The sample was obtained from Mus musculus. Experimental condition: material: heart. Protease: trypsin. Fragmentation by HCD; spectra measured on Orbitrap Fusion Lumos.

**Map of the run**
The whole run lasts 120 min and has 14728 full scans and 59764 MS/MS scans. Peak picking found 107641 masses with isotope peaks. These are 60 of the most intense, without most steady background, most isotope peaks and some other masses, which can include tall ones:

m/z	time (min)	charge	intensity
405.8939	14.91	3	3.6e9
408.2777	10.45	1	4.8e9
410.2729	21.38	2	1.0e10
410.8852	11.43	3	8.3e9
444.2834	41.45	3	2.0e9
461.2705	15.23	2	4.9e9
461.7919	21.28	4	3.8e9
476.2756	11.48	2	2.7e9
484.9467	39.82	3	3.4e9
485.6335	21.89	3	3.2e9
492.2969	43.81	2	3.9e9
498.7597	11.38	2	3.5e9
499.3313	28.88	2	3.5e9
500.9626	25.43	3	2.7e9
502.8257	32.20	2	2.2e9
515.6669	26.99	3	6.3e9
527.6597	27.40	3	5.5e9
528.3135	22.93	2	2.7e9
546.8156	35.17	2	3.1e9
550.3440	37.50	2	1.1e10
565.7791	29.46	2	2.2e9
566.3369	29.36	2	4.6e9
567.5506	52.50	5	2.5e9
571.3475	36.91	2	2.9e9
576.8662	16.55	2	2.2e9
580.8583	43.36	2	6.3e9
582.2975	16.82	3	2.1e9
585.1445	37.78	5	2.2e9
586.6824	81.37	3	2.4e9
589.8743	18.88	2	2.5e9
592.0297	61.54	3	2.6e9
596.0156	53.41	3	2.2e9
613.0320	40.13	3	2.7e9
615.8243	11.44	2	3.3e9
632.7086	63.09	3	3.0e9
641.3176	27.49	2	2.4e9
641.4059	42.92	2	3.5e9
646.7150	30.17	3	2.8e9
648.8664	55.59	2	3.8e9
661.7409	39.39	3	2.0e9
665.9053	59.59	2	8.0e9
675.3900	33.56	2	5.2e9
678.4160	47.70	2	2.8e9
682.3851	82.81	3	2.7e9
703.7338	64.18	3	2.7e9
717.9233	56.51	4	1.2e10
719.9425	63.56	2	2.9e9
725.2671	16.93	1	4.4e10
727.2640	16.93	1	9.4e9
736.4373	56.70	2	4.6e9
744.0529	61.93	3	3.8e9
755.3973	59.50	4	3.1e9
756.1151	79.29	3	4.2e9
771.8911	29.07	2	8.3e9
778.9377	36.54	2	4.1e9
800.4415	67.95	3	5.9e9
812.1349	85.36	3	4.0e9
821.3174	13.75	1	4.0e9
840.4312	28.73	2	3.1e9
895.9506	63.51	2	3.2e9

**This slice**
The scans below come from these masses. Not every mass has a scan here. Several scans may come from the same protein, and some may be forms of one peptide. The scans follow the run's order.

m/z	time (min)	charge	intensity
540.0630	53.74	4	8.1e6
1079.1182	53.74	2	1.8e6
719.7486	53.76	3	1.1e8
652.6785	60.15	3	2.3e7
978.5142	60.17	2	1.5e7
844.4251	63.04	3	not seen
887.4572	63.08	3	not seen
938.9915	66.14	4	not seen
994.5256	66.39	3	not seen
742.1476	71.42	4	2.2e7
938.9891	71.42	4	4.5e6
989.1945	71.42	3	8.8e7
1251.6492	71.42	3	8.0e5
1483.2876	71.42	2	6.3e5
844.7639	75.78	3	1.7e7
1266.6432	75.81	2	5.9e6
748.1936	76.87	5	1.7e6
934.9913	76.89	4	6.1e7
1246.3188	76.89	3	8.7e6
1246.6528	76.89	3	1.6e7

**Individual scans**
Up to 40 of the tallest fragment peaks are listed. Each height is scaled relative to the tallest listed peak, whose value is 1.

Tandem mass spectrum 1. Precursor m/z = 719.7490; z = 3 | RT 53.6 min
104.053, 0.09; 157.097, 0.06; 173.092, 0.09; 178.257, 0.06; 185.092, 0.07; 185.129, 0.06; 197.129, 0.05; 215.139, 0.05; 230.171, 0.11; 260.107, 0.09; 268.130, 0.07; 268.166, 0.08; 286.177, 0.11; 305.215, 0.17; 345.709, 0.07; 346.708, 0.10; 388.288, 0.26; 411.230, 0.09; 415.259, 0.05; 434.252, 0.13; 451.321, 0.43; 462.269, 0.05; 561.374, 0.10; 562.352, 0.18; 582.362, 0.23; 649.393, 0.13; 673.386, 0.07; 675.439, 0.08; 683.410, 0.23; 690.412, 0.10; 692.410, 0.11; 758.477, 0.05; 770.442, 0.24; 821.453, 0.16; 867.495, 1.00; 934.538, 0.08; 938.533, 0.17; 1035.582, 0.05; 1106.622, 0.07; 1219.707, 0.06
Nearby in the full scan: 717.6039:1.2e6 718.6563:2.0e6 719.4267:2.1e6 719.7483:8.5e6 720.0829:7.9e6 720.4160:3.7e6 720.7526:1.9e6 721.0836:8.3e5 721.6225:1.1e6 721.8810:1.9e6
Peptide matches: {"MQK[TMTpro]EITALAPSTMK[TMTpro]": "99%"}
Protein: Actin, alpha cardiac muscle 1 (Actc1, P68033) (or a close relative)
Fragment ions:
104.053, 0.09 immonium M; 157.097, 0.06 int PS-CO; 173.092, 0.09 int TA; 178.257, 0.06 ?; 185.092, 0.07 int PS; 185.129, 0.06 int AL; 197.129, 0.05 int IT-H2O; 215.139, 0.05 int IT; 230.171, 0.11 ?; 260.107, 0.09 b(2); 268.130, 0.07 ?; 268.166, 0.08 int ITA-H2O; 286.177, 0.11 int ITA; 305.215, 0.17 tag ion; 345.709, 0.07 ?; 346.708, 0.10 b(3)²⁺; 388.288, 0.26 ?; 411.230, 0.09 b(4)²⁺; 415.259, 0.05 ?; 434.252, 0.13 y(5)²⁺; 451.321, 0.43 y(1); 462.269, 0.05 ?; 561.374, 0.10 ?; 562.352, 0.18 int K[TMTpro]E; 582.362, 0.23 y(2); 649.393, 0.13 ?; 673.386, 0.07 ?; 675.439, 0.08 int K[TMTpro]EI; 683.410, 0.23 y(3); 690.412, 0.10 int QK[TMTpro]E; 692.410, 0.11 b(3); 758.477, 0.05 ?; 770.442, 0.24 y(4); 821.453, 0.16 b(4); 867.495, 1.00 y(5); 934.538, 0.08 b(5); 938.533, 0.17 y(6); 1035.582, 0.05 b(6); 1106.622, 0.07 b(7); 1219.707, 0.06 b(8)

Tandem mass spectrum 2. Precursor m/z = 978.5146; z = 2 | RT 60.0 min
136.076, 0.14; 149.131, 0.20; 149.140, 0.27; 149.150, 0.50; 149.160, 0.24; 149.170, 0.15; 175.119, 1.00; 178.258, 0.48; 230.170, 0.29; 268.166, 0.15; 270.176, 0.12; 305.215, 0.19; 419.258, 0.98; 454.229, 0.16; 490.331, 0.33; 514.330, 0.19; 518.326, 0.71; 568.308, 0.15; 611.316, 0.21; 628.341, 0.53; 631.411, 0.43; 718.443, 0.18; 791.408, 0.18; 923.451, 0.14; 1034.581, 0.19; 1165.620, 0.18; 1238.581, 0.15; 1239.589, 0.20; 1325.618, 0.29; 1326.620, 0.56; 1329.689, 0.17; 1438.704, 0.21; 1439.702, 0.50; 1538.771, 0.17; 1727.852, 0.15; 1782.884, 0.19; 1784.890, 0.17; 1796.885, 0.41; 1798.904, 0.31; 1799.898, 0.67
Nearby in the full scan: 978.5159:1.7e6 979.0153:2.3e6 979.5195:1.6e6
Peptide matches: {"[TMTpro]-NVLSGGTTMYPGIADR": "99%"}
Protein: Actin, alpha cardiac muscle 1 (Actc1, P68033) (or a close relative)
Fragment ions:
136.076, 0.14 immonium Y; 149.131, 0.20 ?; 149.140, 0.27 ?; 149.150, 0.50 ?; 149.160, 0.24 ?; 149.170, 0.15 ?; 175.119, 1.00 y(1); 178.258, 0.48 ?; 230.170, 0.29 ?; 268.166, 0.15 int PGI; 270.176, 0.12 ?; 305.215, 0.19 tag ion; 419.258, 0.98 b(1); 454.229, 0.16 int PGIAD; 490.331, 0.33 a(2); 514.330, 0.19 ?; 518.326, 0.71 b(2); 568.308, 0.15 ?; 611.316, 0.21 y(6)-NH3; 628.341, 0.53 y(6); 631.411, 0.43 b(3); 718.443, 0.18 b(4); 791.408, 0.18 y(7); 923.451, 0.14 ?; 1034.581, 0.19 b(8); 1165.620, 0.18 b(9); 1238.581, 0.15 y(12); 1239.589, 0.20 y(12) 13C; 1325.618, 0.29 y(13); 1326.620, 0.56 ?; 1329.689, 0.17 ?; 1438.704, 0.21 y(14); 1439.702, 0.50 ?; 1538.771, 0.17 ?; 1727.852, 0.15 ?; 1782.884, 0.19 ?; 1784.890, 0.17 ?; 1796.885, 0.41 ?; 1798.904, 0.31 ?; 1799.898, 0.67 ?

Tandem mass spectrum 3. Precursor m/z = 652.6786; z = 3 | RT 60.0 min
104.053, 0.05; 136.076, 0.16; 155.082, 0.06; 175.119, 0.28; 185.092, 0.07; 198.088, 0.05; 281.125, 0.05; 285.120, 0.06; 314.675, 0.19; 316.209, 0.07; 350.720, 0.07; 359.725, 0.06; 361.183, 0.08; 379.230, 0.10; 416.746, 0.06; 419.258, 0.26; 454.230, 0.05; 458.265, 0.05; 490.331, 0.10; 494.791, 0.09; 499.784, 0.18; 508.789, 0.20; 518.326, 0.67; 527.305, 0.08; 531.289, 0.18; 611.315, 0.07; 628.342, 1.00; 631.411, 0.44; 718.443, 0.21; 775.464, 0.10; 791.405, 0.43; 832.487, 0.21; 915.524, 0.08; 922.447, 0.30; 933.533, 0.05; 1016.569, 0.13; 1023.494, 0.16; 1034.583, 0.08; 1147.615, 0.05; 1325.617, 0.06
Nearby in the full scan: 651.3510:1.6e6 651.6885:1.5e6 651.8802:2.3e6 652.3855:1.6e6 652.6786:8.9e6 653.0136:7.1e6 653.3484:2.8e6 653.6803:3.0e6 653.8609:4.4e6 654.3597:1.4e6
Same neutral mass as scan 2, at another charge and at about the same time. Shared peaks include scan 2's b(2), b(3), b(4), b(8), y(1), y(6), y(7) and y(13).
Peptide matches: {"[TMTpro]-NVLSGGTTMYPGIADR": "99%"}
Protein: Actin, alpha cardiac muscle 1 (Actc1, P68033) (or a close relative)
Fragment ions:
104.053, 0.05 immonium M; 136.076, 0.16 immonium Y; 155.082, 0.06 int PG; 175.119, 0.28 y(1); 185.092, 0.07 ?; 198.088, 0.05 ?; 281.125, 0.05 ?; 285.120, 0.06 ?; 314.675, 0.19 y(6)²⁺; 316.209, 0.07 ?; 350.720, 0.07 ?; 359.725, 0.06 ?; 361.183, 0.08 y(3); 379.230, 0.10 ?; 416.746, 0.06 ?; 419.258, 0.26 b(1); 454.230, 0.05 int PGIAD; 458.265, 0.05 ?; 490.331, 0.10 a(2); 494.791, 0.09 ?; 499.784, 0.18 ?; 508.789, 0.20 ?; 518.326, 0.67 b(2); 527.305, 0.08 ?; 531.289, 0.18 y(5); 611.315, 0.07 y(6)-NH3; 628.342, 1.00 y(6); 631.411, 0.44 b(3); 718.443, 0.21 b(4); 775.464, 0.10 b(5); 791.405, 0.43 y(7); 832.487, 0.21 b(6); 915.524, 0.08 b(7)-H2O; 922.447, 0.30 y(8); 933.533, 0.05 b(7); 1016.569, 0.13 b(8)-H2O; 1023.494, 0.16 y(9); 1034.583, 0.08 b(8); 1147.615, 0.05 b(9)-H2O; 1325.617, 0.06 y(13)

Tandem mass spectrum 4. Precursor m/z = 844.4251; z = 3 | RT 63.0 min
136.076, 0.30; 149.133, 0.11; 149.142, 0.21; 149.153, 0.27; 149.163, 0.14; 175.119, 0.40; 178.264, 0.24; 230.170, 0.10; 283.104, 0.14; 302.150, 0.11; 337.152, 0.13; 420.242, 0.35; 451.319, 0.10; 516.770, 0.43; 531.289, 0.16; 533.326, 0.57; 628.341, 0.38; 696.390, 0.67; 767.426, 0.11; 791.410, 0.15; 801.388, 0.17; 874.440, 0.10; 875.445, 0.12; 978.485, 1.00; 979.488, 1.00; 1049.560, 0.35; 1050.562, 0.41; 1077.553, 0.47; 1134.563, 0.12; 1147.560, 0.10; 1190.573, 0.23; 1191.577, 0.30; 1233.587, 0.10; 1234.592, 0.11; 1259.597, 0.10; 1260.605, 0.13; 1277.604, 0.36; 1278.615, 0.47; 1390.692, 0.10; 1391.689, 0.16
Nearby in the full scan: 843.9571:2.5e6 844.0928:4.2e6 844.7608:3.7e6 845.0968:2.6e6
Peptide matches: {"[TMTpro]-DLYANN[Ammonia-loss]VLSGGTTM[Oxidation]YPGIADR": "20%", "[TMTpro]-DLYAN[Ammonia-loss]NVLSGGTTM[Oxidation]YPGIADR": "20%", "other": "60%"}
Too few site-determining ions to place the modification firmly.
Protein: Actin, alpha cardiac muscle 1 (Actc1, P68033) (or a close relative), if the peptide is right
Fragment ions, assuming the first:
136.076, 0.30 immonium Y; 149.133, 0.11 ?; 149.142, 0.21 ?; 149.153, 0.27 ?; 149.163, 0.14 ?; 175.119, 0.40 y(1); 178.264, 0.24 ?; 230.170, 0.10 ?; 283.104, 0.14 int ANN[Ammonia-loss]; 302.150, 0.11 ?; 337.152, 0.13 ?; 420.242, 0.35 b(1); 451.319, 0.10 ?; 516.770, 0.43 ?; 531.289, 0.16 y(5); 533.326, 0.57 b(2); 628.341, 0.38 y(6); 696.390, 0.67 b(3); 767.426, 0.11 b(4); 791.410, 0.15 y(7); 801.388, 0.17 ?; 874.440, 0.10 y(8)-CH4SO; 875.445, 0.12 ?; 978.485, 1.00 b(6); 979.488, 1.00 b(6) 13C; 1049.560, 0.35 a(7); 1050.562, 0.41 a(7) 13C; 1077.553, 0.47 b(7); 1134.563, 0.12 ?; 1147.560, 0.10 ?; 1190.573, 0.23 y(12)-CH4SO; 1191.577, 0.30 y(12)-CH4SO 13C; 1233.587, 0.10 ?; 1234.592, 0.11 ?; 1259.597, 0.10 ?; 1260.605, 0.13 ?; 1277.604, 0.36 y(13)-CH4SO; 1278.615, 0.47 y(13)-CH4SO 13C; 1390.692, 0.10 y(14)-CH4SO; 1391.689, 0.16 y(14)-CH4SO 13C

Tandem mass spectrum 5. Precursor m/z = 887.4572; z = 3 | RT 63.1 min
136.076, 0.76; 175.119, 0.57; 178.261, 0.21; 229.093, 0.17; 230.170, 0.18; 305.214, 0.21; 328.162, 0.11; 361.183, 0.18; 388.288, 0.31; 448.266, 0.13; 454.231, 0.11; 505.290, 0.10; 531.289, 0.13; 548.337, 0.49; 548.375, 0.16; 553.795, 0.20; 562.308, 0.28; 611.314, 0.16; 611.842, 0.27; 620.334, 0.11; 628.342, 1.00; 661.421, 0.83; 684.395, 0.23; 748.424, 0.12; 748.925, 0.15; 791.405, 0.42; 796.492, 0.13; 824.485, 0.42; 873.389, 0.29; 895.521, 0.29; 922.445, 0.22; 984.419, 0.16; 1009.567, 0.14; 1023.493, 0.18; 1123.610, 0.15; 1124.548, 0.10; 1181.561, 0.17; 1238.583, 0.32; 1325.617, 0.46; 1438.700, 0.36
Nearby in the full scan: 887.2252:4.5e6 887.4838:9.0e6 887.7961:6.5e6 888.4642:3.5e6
Compared with scan 2, this peptide measures about 704.34 Da heavier. The peaks in common include that scan's y(1), y(6), y(7), y(12), y(13) and y(14). Moved by the same mass: that scan's b(1) to 1123.610 (b(7) here).
Peptide matches: {"K[TMTpro]DLYANNVLSGGTTMYPGIADR": "85%", "other": "15%"}
Protein: Actin, alpha cardiac muscle 1 (Actc1, P68033) (or a close relative)
Fragment ions:
136.076, 0.76 immonium Y; 175.119, 0.57 y(1); 178.261, 0.21 ?; 229.093, 0.17 int NN; 230.170, 0.18 ?; 305.214, 0.21 tag ion; 328.162, 0.11 int NNV; 361.183, 0.18 y(3); 388.288, 0.31 ?; 448.266, 0.13 b(5)²⁺; 454.231, 0.11 int PGIAD; 505.290, 0.10 b(6)²⁺; 531.289, 0.13 y(5); 548.337, 0.49 b(2); 548.375, 0.16 ?; 553.795, 0.20 b(7)-NH3²⁺; 562.308, 0.28 b(7)²⁺; 611.314, 0.16 y(6)-NH3; 611.842, 0.27 b(8)²⁺; 620.334, 0.11 ?; 628.342, 1.00 y(6); 661.421, 0.83 b(3); 684.395, 0.23 ?; 748.424, 0.12 ?; 748.925, 0.15 ?; 791.405, 0.42 y(7); 796.492, 0.13 a(4); 824.485, 0.42 b(4); 873.389, 0.29 ?; 895.521, 0.29 b(5); 922.445, 0.22 y(8); 984.419, 0.16 ?; 1009.567, 0.14 b(6); 1023.493, 0.18 y(9); 1123.610, 0.15 b(7); 1124.548, 0.10 y(10); 1181.561, 0.17 y(11); 1238.583, 0.32 y(12); 1325.617, 0.46 y(13); 1438.700, 0.36 y(14)

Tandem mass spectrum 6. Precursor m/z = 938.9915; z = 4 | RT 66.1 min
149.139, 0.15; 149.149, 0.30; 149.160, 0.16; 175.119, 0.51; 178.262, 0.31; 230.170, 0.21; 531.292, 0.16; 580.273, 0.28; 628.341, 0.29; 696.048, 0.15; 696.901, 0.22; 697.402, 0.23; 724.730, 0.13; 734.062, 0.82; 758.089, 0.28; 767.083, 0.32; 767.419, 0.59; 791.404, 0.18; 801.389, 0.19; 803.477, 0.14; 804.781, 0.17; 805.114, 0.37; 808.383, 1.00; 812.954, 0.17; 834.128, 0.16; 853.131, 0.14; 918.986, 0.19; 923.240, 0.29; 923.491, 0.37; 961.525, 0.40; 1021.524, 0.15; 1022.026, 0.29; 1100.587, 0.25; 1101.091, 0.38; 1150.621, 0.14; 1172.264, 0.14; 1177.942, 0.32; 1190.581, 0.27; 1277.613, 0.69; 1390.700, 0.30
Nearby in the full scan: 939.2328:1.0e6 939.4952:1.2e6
Compared with scan 5, this peptide measures about 1092.59 Da heavier. Shared peaks include that scan's y(1), y(5), y(6) and y(7).
Peptide matches: {"[TMTpro]-C[Carbamidomethyl]DIDIRK[TMTpro]DLYANNVLSGGTTM[Oxidation]YPGIADR": "90%"}
Protein: Actin, alpha cardiac muscle 1 (Actc1, P68033) (or a close relative)
Fragment ions:
149.139, 0.15 ?; 149.149, 0.30 ?; 149.160, 0.16 ?; 175.119, 0.51 y(1); 178.262, 0.31 ?; 230.170, 0.21 ?; 531.292, 0.16 y(5); 580.273, 0.28 b(2); 628.341, 0.29 y(6); 696.048, 0.15 b(12)³⁺; 696.901, 0.22 ?; 697.402, 0.23 ?; 724.730, 0.13 ?; 734.062, 0.82 b(13)³⁺; 758.089, 0.28 ?; 767.083, 0.32 b(14)³⁺; 767.419, 0.59 b(14)³⁺ 13C; 791.404, 0.18 y(7); 801.389, 0.19 ?; 803.477, 0.14 ?; 804.781, 0.17 b(15)³⁺; 805.114, 0.37 b(15)³⁺ 13C; 808.383, 1.00 b(4); 812.954, 0.17 b(8)²⁺; 834.128, 0.16 ?; 853.131, 0.14 ?; 918.986, 0.19 ?; 923.240, 0.29 ?; 923.491, 0.37 ?; 961.525, 0.40 ?; 1021.524, 0.15 ?; 1022.026, 0.29 ?; 1100.587, 0.25 b(13)²⁺; 1101.091, 0.38 b(13)²⁺ 13C; 1150.621, 0.14 ?; 1172.264, 0.14 ?; 1177.942, 0.32 ?; 1190.581, 0.27 y(12)-CH4SO; 1277.613, 0.69 y(13)-CH4SO; 1390.700, 0.30 y(14)-CH4SO

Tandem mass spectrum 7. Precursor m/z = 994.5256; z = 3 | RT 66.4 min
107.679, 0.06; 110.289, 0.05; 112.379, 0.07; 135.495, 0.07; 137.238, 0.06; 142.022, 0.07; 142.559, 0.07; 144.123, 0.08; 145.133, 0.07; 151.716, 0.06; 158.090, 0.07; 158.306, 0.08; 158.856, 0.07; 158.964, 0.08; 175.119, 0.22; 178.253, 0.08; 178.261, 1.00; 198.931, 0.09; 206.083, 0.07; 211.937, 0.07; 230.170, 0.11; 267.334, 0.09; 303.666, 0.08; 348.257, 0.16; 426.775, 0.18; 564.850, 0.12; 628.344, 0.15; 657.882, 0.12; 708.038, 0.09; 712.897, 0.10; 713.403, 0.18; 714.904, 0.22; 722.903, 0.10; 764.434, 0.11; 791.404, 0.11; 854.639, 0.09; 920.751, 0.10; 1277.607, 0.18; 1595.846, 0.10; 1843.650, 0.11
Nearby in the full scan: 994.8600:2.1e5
Compared with scan 5, this peptide measures about 321.21 Da heavier. Shared peaks include that scan's y(1), y(6) and y(7).
Peptide matches: {"[TMTpro]-K[TMTpro]DLYAN[Deamidated]NVLSGGTTM[Oxidation]YPGIADR": "85%", "other": "15%"}
Protein: Actin, alpha cardiac muscle 1 (Actc1, P68033) (or a close relative)
Fragment ions:
107.679, 0.06 ?; 110.289, 0.05 ?; 112.379, 0.07 ?; 135.495, 0.07 ?; 137.238, 0.06 ?; 142.022, 0.07 ?; 142.559, 0.07 ?; 144.123, 0.08 ?; 145.133, 0.07 ?; 151.716, 0.06 ?; 158.090, 0.07 y(1)-NH3; 158.306, 0.08 ?; 158.856, 0.07 ?; 158.964, 0.08 ?; 175.119, 0.22 y(1); 178.253, 0.08 ?; 178.261, 1.00 ?; 198.931, 0.09 ?; 206.083, 0.07 ?; 211.937, 0.07 ?; 230.170, 0.11 ?; 267.334, 0.09 ?; 303.666, 0.08 ?; 348.257, 0.16 ?; 426.775, 0.18 b(2)²⁺; 564.850, 0.12 b(4)²⁺; 628.344, 0.15 y(6); 657.882, 0.12 b(6)²⁺; 708.038, 0.09 ?; 712.897, 0.10 ?; 713.403, 0.18 ?; 714.904, 0.22 b(7)²⁺; 722.903, 0.10 ?; 764.434, 0.11 b(8)²⁺; 791.404, 0.11 y(7); 854.639, 0.09 ?; 920.751, 0.10 ?; 1277.607, 0.18 y(13)-CH4SO; 1595.846, 0.10 ?; 1843.650, 0.11 ?

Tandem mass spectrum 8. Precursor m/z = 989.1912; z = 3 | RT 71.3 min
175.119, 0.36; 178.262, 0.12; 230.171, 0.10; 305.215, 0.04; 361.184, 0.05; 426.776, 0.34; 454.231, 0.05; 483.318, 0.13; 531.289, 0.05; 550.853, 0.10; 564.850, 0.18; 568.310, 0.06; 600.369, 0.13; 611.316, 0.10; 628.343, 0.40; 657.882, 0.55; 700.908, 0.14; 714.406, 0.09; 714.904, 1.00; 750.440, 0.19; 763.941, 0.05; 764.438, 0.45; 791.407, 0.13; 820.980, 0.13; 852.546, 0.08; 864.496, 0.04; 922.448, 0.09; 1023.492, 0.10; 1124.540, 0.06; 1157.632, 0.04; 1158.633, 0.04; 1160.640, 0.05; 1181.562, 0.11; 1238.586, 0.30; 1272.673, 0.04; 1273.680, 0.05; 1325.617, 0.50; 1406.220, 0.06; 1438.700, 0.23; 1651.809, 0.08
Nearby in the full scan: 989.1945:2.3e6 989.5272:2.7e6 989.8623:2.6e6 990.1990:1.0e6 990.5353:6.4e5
Compared with scan 7, this peptide measures about 16.00 Da lighter. Shared peaks include scan 7's b(2)²⁺, b(4)²⁺, b(6)²⁺, b(7)²⁺, b(8)²⁺, y(1), y(6) and y(7).
Peptide matches: {"[TMTpro]-K[TMTpro]DLYAN[Deamidated]NVLSGGTTMYPGIADR": "99%"}
Protein: Actin, alpha cardiac muscle 1 (Actc1, P68033) (or a close relative)
Fragment ions:
175.119, 0.36 y(1); 178.262, 0.12 ?; 230.171, 0.10 ?; 305.215, 0.04 tag ion; 361.184, 0.05 y(3); 426.776, 0.34 b(2)²⁺; 454.231, 0.05 int PGIAD; 483.318, 0.13 b(3)²⁺; 531.289, 0.05 y(5); 550.853, 0.10 ?; 564.850, 0.18 b(4)²⁺; 568.310, 0.06 ?; 600.369, 0.13 b(5)²⁺; 611.316, 0.10 y(6)-NH3; 628.343, 0.40 y(6); 657.882, 0.55 b(6)²⁺; 700.908, 0.14 ?; 714.406, 0.09 ?; 714.904, 1.00 b(7)²⁺; 750.440, 0.19 ?; 763.941, 0.05 ?; 764.438, 0.45 b(8)²⁺; 791.407, 0.13 y(7); 820.980, 0.13 b(9)²⁺; 852.546, 0.08 b(2); 864.496, 0.04 b(10)²⁺; 922.448, 0.09 y(8); 1023.492, 0.10 y(9); 1124.540, 0.06 y(10); 1157.632, 0.04 ?; 1158.633, 0.04 ?; 1160.640, 0.05 ?; 1181.562, 0.11 y(11); 1238.586, 0.30 y(12); 1272.673, 0.04 ?; 1273.680, 0.05 ?; 1325.617, 0.50 y(13); 1406.220, 0.06 ?; 1438.700, 0.23 y(14); 1651.809, 0.08 y(16)

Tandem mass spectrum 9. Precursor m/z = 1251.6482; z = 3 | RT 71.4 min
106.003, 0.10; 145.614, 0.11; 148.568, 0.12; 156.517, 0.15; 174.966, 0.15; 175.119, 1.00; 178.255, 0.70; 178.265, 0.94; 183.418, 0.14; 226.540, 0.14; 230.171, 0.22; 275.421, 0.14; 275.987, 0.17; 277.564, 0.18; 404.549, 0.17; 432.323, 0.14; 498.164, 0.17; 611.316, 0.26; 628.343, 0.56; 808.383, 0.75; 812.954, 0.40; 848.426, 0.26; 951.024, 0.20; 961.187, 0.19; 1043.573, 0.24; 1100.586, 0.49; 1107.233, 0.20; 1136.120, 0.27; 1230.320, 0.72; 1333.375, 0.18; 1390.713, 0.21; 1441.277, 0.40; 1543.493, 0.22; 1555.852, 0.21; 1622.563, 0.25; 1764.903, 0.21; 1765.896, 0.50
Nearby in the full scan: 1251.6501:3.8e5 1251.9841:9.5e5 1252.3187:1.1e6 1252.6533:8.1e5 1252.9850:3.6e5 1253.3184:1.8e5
Same neutral mass as scan 6, at another charge, but 5 min later. Shared peaks include scan 6's b(4), b(8)²⁺, b(13)²⁺, y(1) and y(6).
Peptide matches: {"[TMTpro]-C[Carbamidomethyl]DIDIRK[TMTpro]DLYANNVLSGGTTM[Oxidation]YPGIADR": "90%"}
Protein: Actin, alpha cardiac muscle 1 (Actc1, P68033) (or a close relative)
Fragment ions:
106.003, 0.10 ?; 145.614, 0.11 ?; 148.568, 0.12 ?; 156.517, 0.15 ?; 174.966, 0.15 ?; 175.119, 1.00 y(1); 178.255, 0.70 ?; 178.265, 0.94 ?; 183.418, 0.14 ?; 226.540, 0.14 ?; 230.171, 0.22 ?; 275.421, 0.14 ?; 275.987, 0.17 ?; 277.564, 0.18 ?; 404.549, 0.17 ?; 432.323, 0.14 ?; 498.164, 0.17 ?; 611.316, 0.26 y(6)-NH3; 628.343, 0.56 y(6); 808.383, 0.75 b(4); 812.954, 0.40 b(8)²⁺; 848.426, 0.26 ?; 951.024, 0.20 b(10)²⁺; 961.187, 0.19 ?; 1043.573, 0.24 b(12)²⁺; 1100.586, 0.49 b(13)²⁺; 1107.233, 0.20 ?; 1136.120, 0.27 ?; 1230.320, 0.72 precursor-CH4SO³⁺; 1333.375, 0.18 ?; 1390.713, 0.21 ?; 1441.277, 0.40 ?; 1543.493, 0.22 ?; 1555.852, 0.21 ?; 1622.563, 0.25 ?; 1764.903, 0.21 ?; 1765.896, 0.50 ?

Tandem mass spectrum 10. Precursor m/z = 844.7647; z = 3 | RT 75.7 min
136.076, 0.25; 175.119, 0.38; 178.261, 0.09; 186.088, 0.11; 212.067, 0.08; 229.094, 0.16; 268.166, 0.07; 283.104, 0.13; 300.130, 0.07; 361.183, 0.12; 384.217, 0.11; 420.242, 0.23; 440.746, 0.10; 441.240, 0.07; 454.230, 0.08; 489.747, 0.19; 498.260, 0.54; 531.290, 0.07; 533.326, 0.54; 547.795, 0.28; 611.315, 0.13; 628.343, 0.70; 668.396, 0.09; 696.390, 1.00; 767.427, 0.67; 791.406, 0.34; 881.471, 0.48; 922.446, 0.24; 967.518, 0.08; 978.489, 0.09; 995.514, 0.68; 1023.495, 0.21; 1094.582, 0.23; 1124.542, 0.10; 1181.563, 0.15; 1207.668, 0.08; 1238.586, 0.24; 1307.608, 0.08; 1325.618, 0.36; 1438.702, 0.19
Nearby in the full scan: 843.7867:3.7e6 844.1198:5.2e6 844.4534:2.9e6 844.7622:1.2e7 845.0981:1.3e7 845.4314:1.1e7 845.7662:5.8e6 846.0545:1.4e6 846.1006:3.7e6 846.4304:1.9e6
Compared with scan 5, the neutral mass is about 128.08 Da lighter. Shared peaks include scan 5's y(7), y(8), y(9), y(10), y(11), y(12), y(13) and y(14). Shifted by that mass: that scan's b(5) to 767.427 (b(4) here), b(6) to 881.471 (b(5) here), b(7) to 995.514 (b(6) here).
Peptide matches: {"[TMTpro]-DLYANNVLSGGTTMYPGIADR": "99%"}
Protein: Actin, alpha cardiac muscle 1 (Actc1, P68033) (or a close relative)
Fragment ions:
136.076, 0.25 immonium Y; 175.119, 0.38 y(1); 178.261, 0.09 ?; 186.088, 0.11 int AN; 212.067, 0.08 ?; 229.094, 0.16 int NN; 268.166, 0.07 int PGI; 283.104, 0.13 ?; 300.130, 0.07 int ANN; 361.183, 0.12 y(3); 384.217, 0.11 ?; 420.242, 0.23 b(1); 440.746, 0.10 ?; 441.240, 0.07 ?; 454.230, 0.08 int PGIAD; 489.747, 0.19 ?; 498.260, 0.54 ?; 531.290, 0.07 y(5); 533.326, 0.54 b(2); 547.795, 0.28 ?; 611.315, 0.13 y(6)-NH3; 628.343, 0.70 y(6); 668.396, 0.09 a(3); 696.390, 1.00 b(3); 767.427, 0.67 b(4); 791.406, 0.34 y(7); 881.471, 0.48 b(5); 922.446, 0.24 y(8); 967.518, 0.08 a(6); 978.489, 0.09 b(6)-NH3; 995.514, 0.68 b(6); 1023.495, 0.21 y(9); 1094.582, 0.23 b(7); 1124.542, 0.10 y(10); 1181.563, 0.15 y(11); 1207.668, 0.08 b(8); 1238.586, 0.24 y(12); 1307.608, 0.08 y(13)-H2O; 1325.618, 0.36 y(13); 1438.702, 0.19 y(14)

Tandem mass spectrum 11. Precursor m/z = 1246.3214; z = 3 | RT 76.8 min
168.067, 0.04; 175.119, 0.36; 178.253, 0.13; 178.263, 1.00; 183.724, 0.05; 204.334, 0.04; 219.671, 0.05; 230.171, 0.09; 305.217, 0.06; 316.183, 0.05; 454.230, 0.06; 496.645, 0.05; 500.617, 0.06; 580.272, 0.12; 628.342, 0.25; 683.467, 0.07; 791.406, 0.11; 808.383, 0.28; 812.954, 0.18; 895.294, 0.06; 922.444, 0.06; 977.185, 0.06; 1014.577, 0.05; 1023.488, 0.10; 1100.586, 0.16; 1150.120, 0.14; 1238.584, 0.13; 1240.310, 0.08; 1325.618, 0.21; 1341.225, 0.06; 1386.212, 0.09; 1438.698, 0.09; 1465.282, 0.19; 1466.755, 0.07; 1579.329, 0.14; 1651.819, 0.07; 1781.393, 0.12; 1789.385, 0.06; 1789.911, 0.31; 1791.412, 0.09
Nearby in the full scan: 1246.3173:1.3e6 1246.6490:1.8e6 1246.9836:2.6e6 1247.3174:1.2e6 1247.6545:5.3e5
Relative to scan 9, the neutral mass is about 15.98 Da lighter. Recurring here: scan 9's b(4), b(8)²⁺, b(13)²⁺, y(1) and y(6).
Peptide matches: {"[TMTpro]-C[Carbamidomethyl]DIDIRK[TMTpro]DLYANNVLSGGTTMYPGIADR": "90%"}
Protein: Actin, alpha cardiac muscle 1 (Actc1, P68033) (or a close relative)
Fragment ions:
168.067, 0.04 ?; 175.119, 0.36 y(1); 178.253, 0.13 ?; 178.263, 1.00 ?; 183.724, 0.05 ?; 204.334, 0.04 ?; 219.671, 0.05 ?; 230.171, 0.09 ?; 305.217, 0.06 tag ion; 316.183, 0.05 ?; 454.230, 0.06 int PGIAD; 496.645, 0.05 ?; 500.617, 0.06 ?; 580.272, 0.12 b(2); 628.342, 0.25 y(6); 683.467, 0.07 ?; 791.406, 0.11 y(7); 808.383, 0.28 b(4); 812.954, 0.18 b(8)²⁺; 895.294, 0.06 ?; 922.444, 0.06 y(8); 977.185, 0.06 ?; 1014.577, 0.05 ?; 1023.488, 0.10 y(9); 1100.586, 0.16 b(13)²⁺; 1150.120, 0.14 b(14)²⁺; 1238.584, 0.13 y(12); 1240.310, 0.08 precursor-H2O³⁺; 1325.618, 0.21 y(13); 1341.225, 0.06 ?; 1386.212, 0.09 ?; 1438.698, 0.09 y(14); 1465.282, 0.19 y(24)²⁺; 1466.755, 0.07 ?; 1579.329, 0.14 y(26)²⁺; 1651.819, 0.07 y(16); 1781.393, 0.12 ?; 1789.385, 0.06 ?; 1789.911, 0.31 ?; 1791.412, 0.09 ?

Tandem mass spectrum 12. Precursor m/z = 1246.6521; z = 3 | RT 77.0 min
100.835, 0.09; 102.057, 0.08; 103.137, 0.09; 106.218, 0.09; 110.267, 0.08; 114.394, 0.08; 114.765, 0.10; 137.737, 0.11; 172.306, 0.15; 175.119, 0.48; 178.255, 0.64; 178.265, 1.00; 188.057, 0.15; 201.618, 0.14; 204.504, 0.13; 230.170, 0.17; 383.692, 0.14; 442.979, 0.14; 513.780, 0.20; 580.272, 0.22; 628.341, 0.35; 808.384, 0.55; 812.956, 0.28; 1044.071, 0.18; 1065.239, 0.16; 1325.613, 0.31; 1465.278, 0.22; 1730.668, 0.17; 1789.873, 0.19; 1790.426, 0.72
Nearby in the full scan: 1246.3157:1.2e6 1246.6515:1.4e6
Peptide matches: {"[TMTpro]-C[Carbamidomethyl]DIDIRK[TMTpro]DLYANNVLSGGTTMYPGIADR at M+1": "60%", "other": "40%"}
Protein: Actin, alpha cardiac muscle 1 (Actc1, P68033) (or a close relative), if the peptide is right
Fragment ions:
100.835, 0.09 ?; 102.057, 0.08 ?; 103.137, 0.09 ?; 106.218, 0.09 ?; 110.267, 0.08 ?; 114.394, 0.08 ?; 114.765, 0.10 ?; 137.737, 0.11 ?; 172.306, 0.15 ?; 175.119, 0.48 y(1); 178.255, 0.64 ?; 178.265, 1.00 ?; 188.057, 0.15 ?; 201.618, 0.14 ?; 204.504, 0.13 ?; 230.170, 0.17 ?; 383.692, 0.14 ?; 442.979, 0.14 ?; 513.780, 0.20 ?; 580.272, 0.22 b(2); 628.341, 0.35 y(6); 808.384, 0.55 b(4); 812.956, 0.28 b(8)²⁺; 1044.071, 0.18 ?; 1065.239, 0.16 ?; 1325.613, 0.31 y(13); 1465.278, 0.22 y(24)²⁺; 1730.668, 0.17 ?; 1789.873, 0.19 ?; 1790.426, 0.72 ?

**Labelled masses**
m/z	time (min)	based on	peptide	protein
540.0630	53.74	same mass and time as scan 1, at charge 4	MQK[TMTpro]EITALAPSTMK[TMTpro]	Actc1 (or a close relative)
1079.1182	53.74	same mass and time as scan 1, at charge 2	MQK[TMTpro]EITALAPSTMK[TMTpro]	Actc1 (or a close relative)
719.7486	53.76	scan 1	MQK[TMTpro]EITALAPSTMK[TMTpro]	Actc1 (or a close relative)
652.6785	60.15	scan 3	[TMTpro]-NVLSGGTTMYPGIADR	Actc1 (or a close relative)
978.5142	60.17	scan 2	[TMTpro]-NVLSGGTTMYPGIADR	Actc1 (or a close relative)
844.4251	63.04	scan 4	[TMTpro]-DLYANN[Ammonia-loss]VLSGGTTM[Oxidation]YPGIADR (only a guess)	Actc1 (or a close relative), if the peptide is right
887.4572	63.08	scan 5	K[TMTpro]DLYANNVLSGGTTMYPGIADR	Actc1 (or a close relative)
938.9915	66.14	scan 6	[TMTpro]-C[Carbamidomethyl]DIDIRK[TMTpro]DLYANNVLSGGTTM[Oxidation]YPGIADR	Actc1 (or a close relative)
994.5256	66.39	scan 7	[TMTpro]-K[TMTpro]DLYAN[Deamidated]NVLSGGTTM[Oxidation]YPGIADR	Actc1 (or a close relative)
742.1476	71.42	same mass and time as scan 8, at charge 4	[TMTpro]-K[TMTpro]DLYAN[Deamidated]NVLSGGTTMYPGIADR	Actc1 (or a close relative)
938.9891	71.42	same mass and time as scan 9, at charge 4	[TMTpro]-C[Carbamidomethyl]DIDIRK[TMTpro]DLYANNVLSGGTTM[Oxidation]YPGIADR	Actc1 (or a close relative)
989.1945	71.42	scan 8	[TMTpro]-K[TMTpro]DLYAN[Deamidated]NVLSGGTTMYPGIADR	Actc1 (or a close relative)
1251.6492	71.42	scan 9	[TMTpro]-C[Carbamidomethyl]DIDIRK[TMTpro]DLYANNVLSGGTTM[Oxidation]YPGIADR	Actc1 (or a close relative)
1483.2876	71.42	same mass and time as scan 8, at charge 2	[TMTpro]-K[TMTpro]DLYAN[Deamidated]NVLSGGTTMYPGIADR	Actc1 (or a close relative)
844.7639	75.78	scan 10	[TMTpro]-DLYANNVLSGGTTMYPGIADR	Actc1 (or a close relative)
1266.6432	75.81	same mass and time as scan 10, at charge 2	[TMTpro]-DLYANNVLSGGTTMYPGIADR	Actc1 (or a close relative)
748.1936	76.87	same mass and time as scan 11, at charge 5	[TMTpro]-C[Carbamidomethyl]DIDIRK[TMTpro]DLYANNVLSGGTTMYPGIADR	Actc1 (or a close relative)
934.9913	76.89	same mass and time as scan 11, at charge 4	[TMTpro]-C[Carbamidomethyl]DIDIRK[TMTpro]DLYANNVLSGGTTMYPGIADR	Actc1 (or a close relative)
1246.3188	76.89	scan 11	[TMTpro]-C[Carbamidomethyl]DIDIRK[TMTpro]DLYANNVLSGGTTMYPGIADR	Actc1 (or a close relative)
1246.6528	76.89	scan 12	[TMTpro]-C[Carbamidomethyl]DIDIRK[TMTpro]DLYANNVLSGGTTMYPGIADR at M+1 (uncertain)	Actc1 (or a close relative), if the peptide is right

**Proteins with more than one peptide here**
- Scans 1, 2, 3, 5, 6, 7, 8, 9, 10 and 11: 5 peptides of Actin, alpha cardiac muscle 1 (Actc1, P68033). These scans cover residues 287-328 of its 377 residues. Each could also come from a close relative. Scans 4 and 12 may belong here too.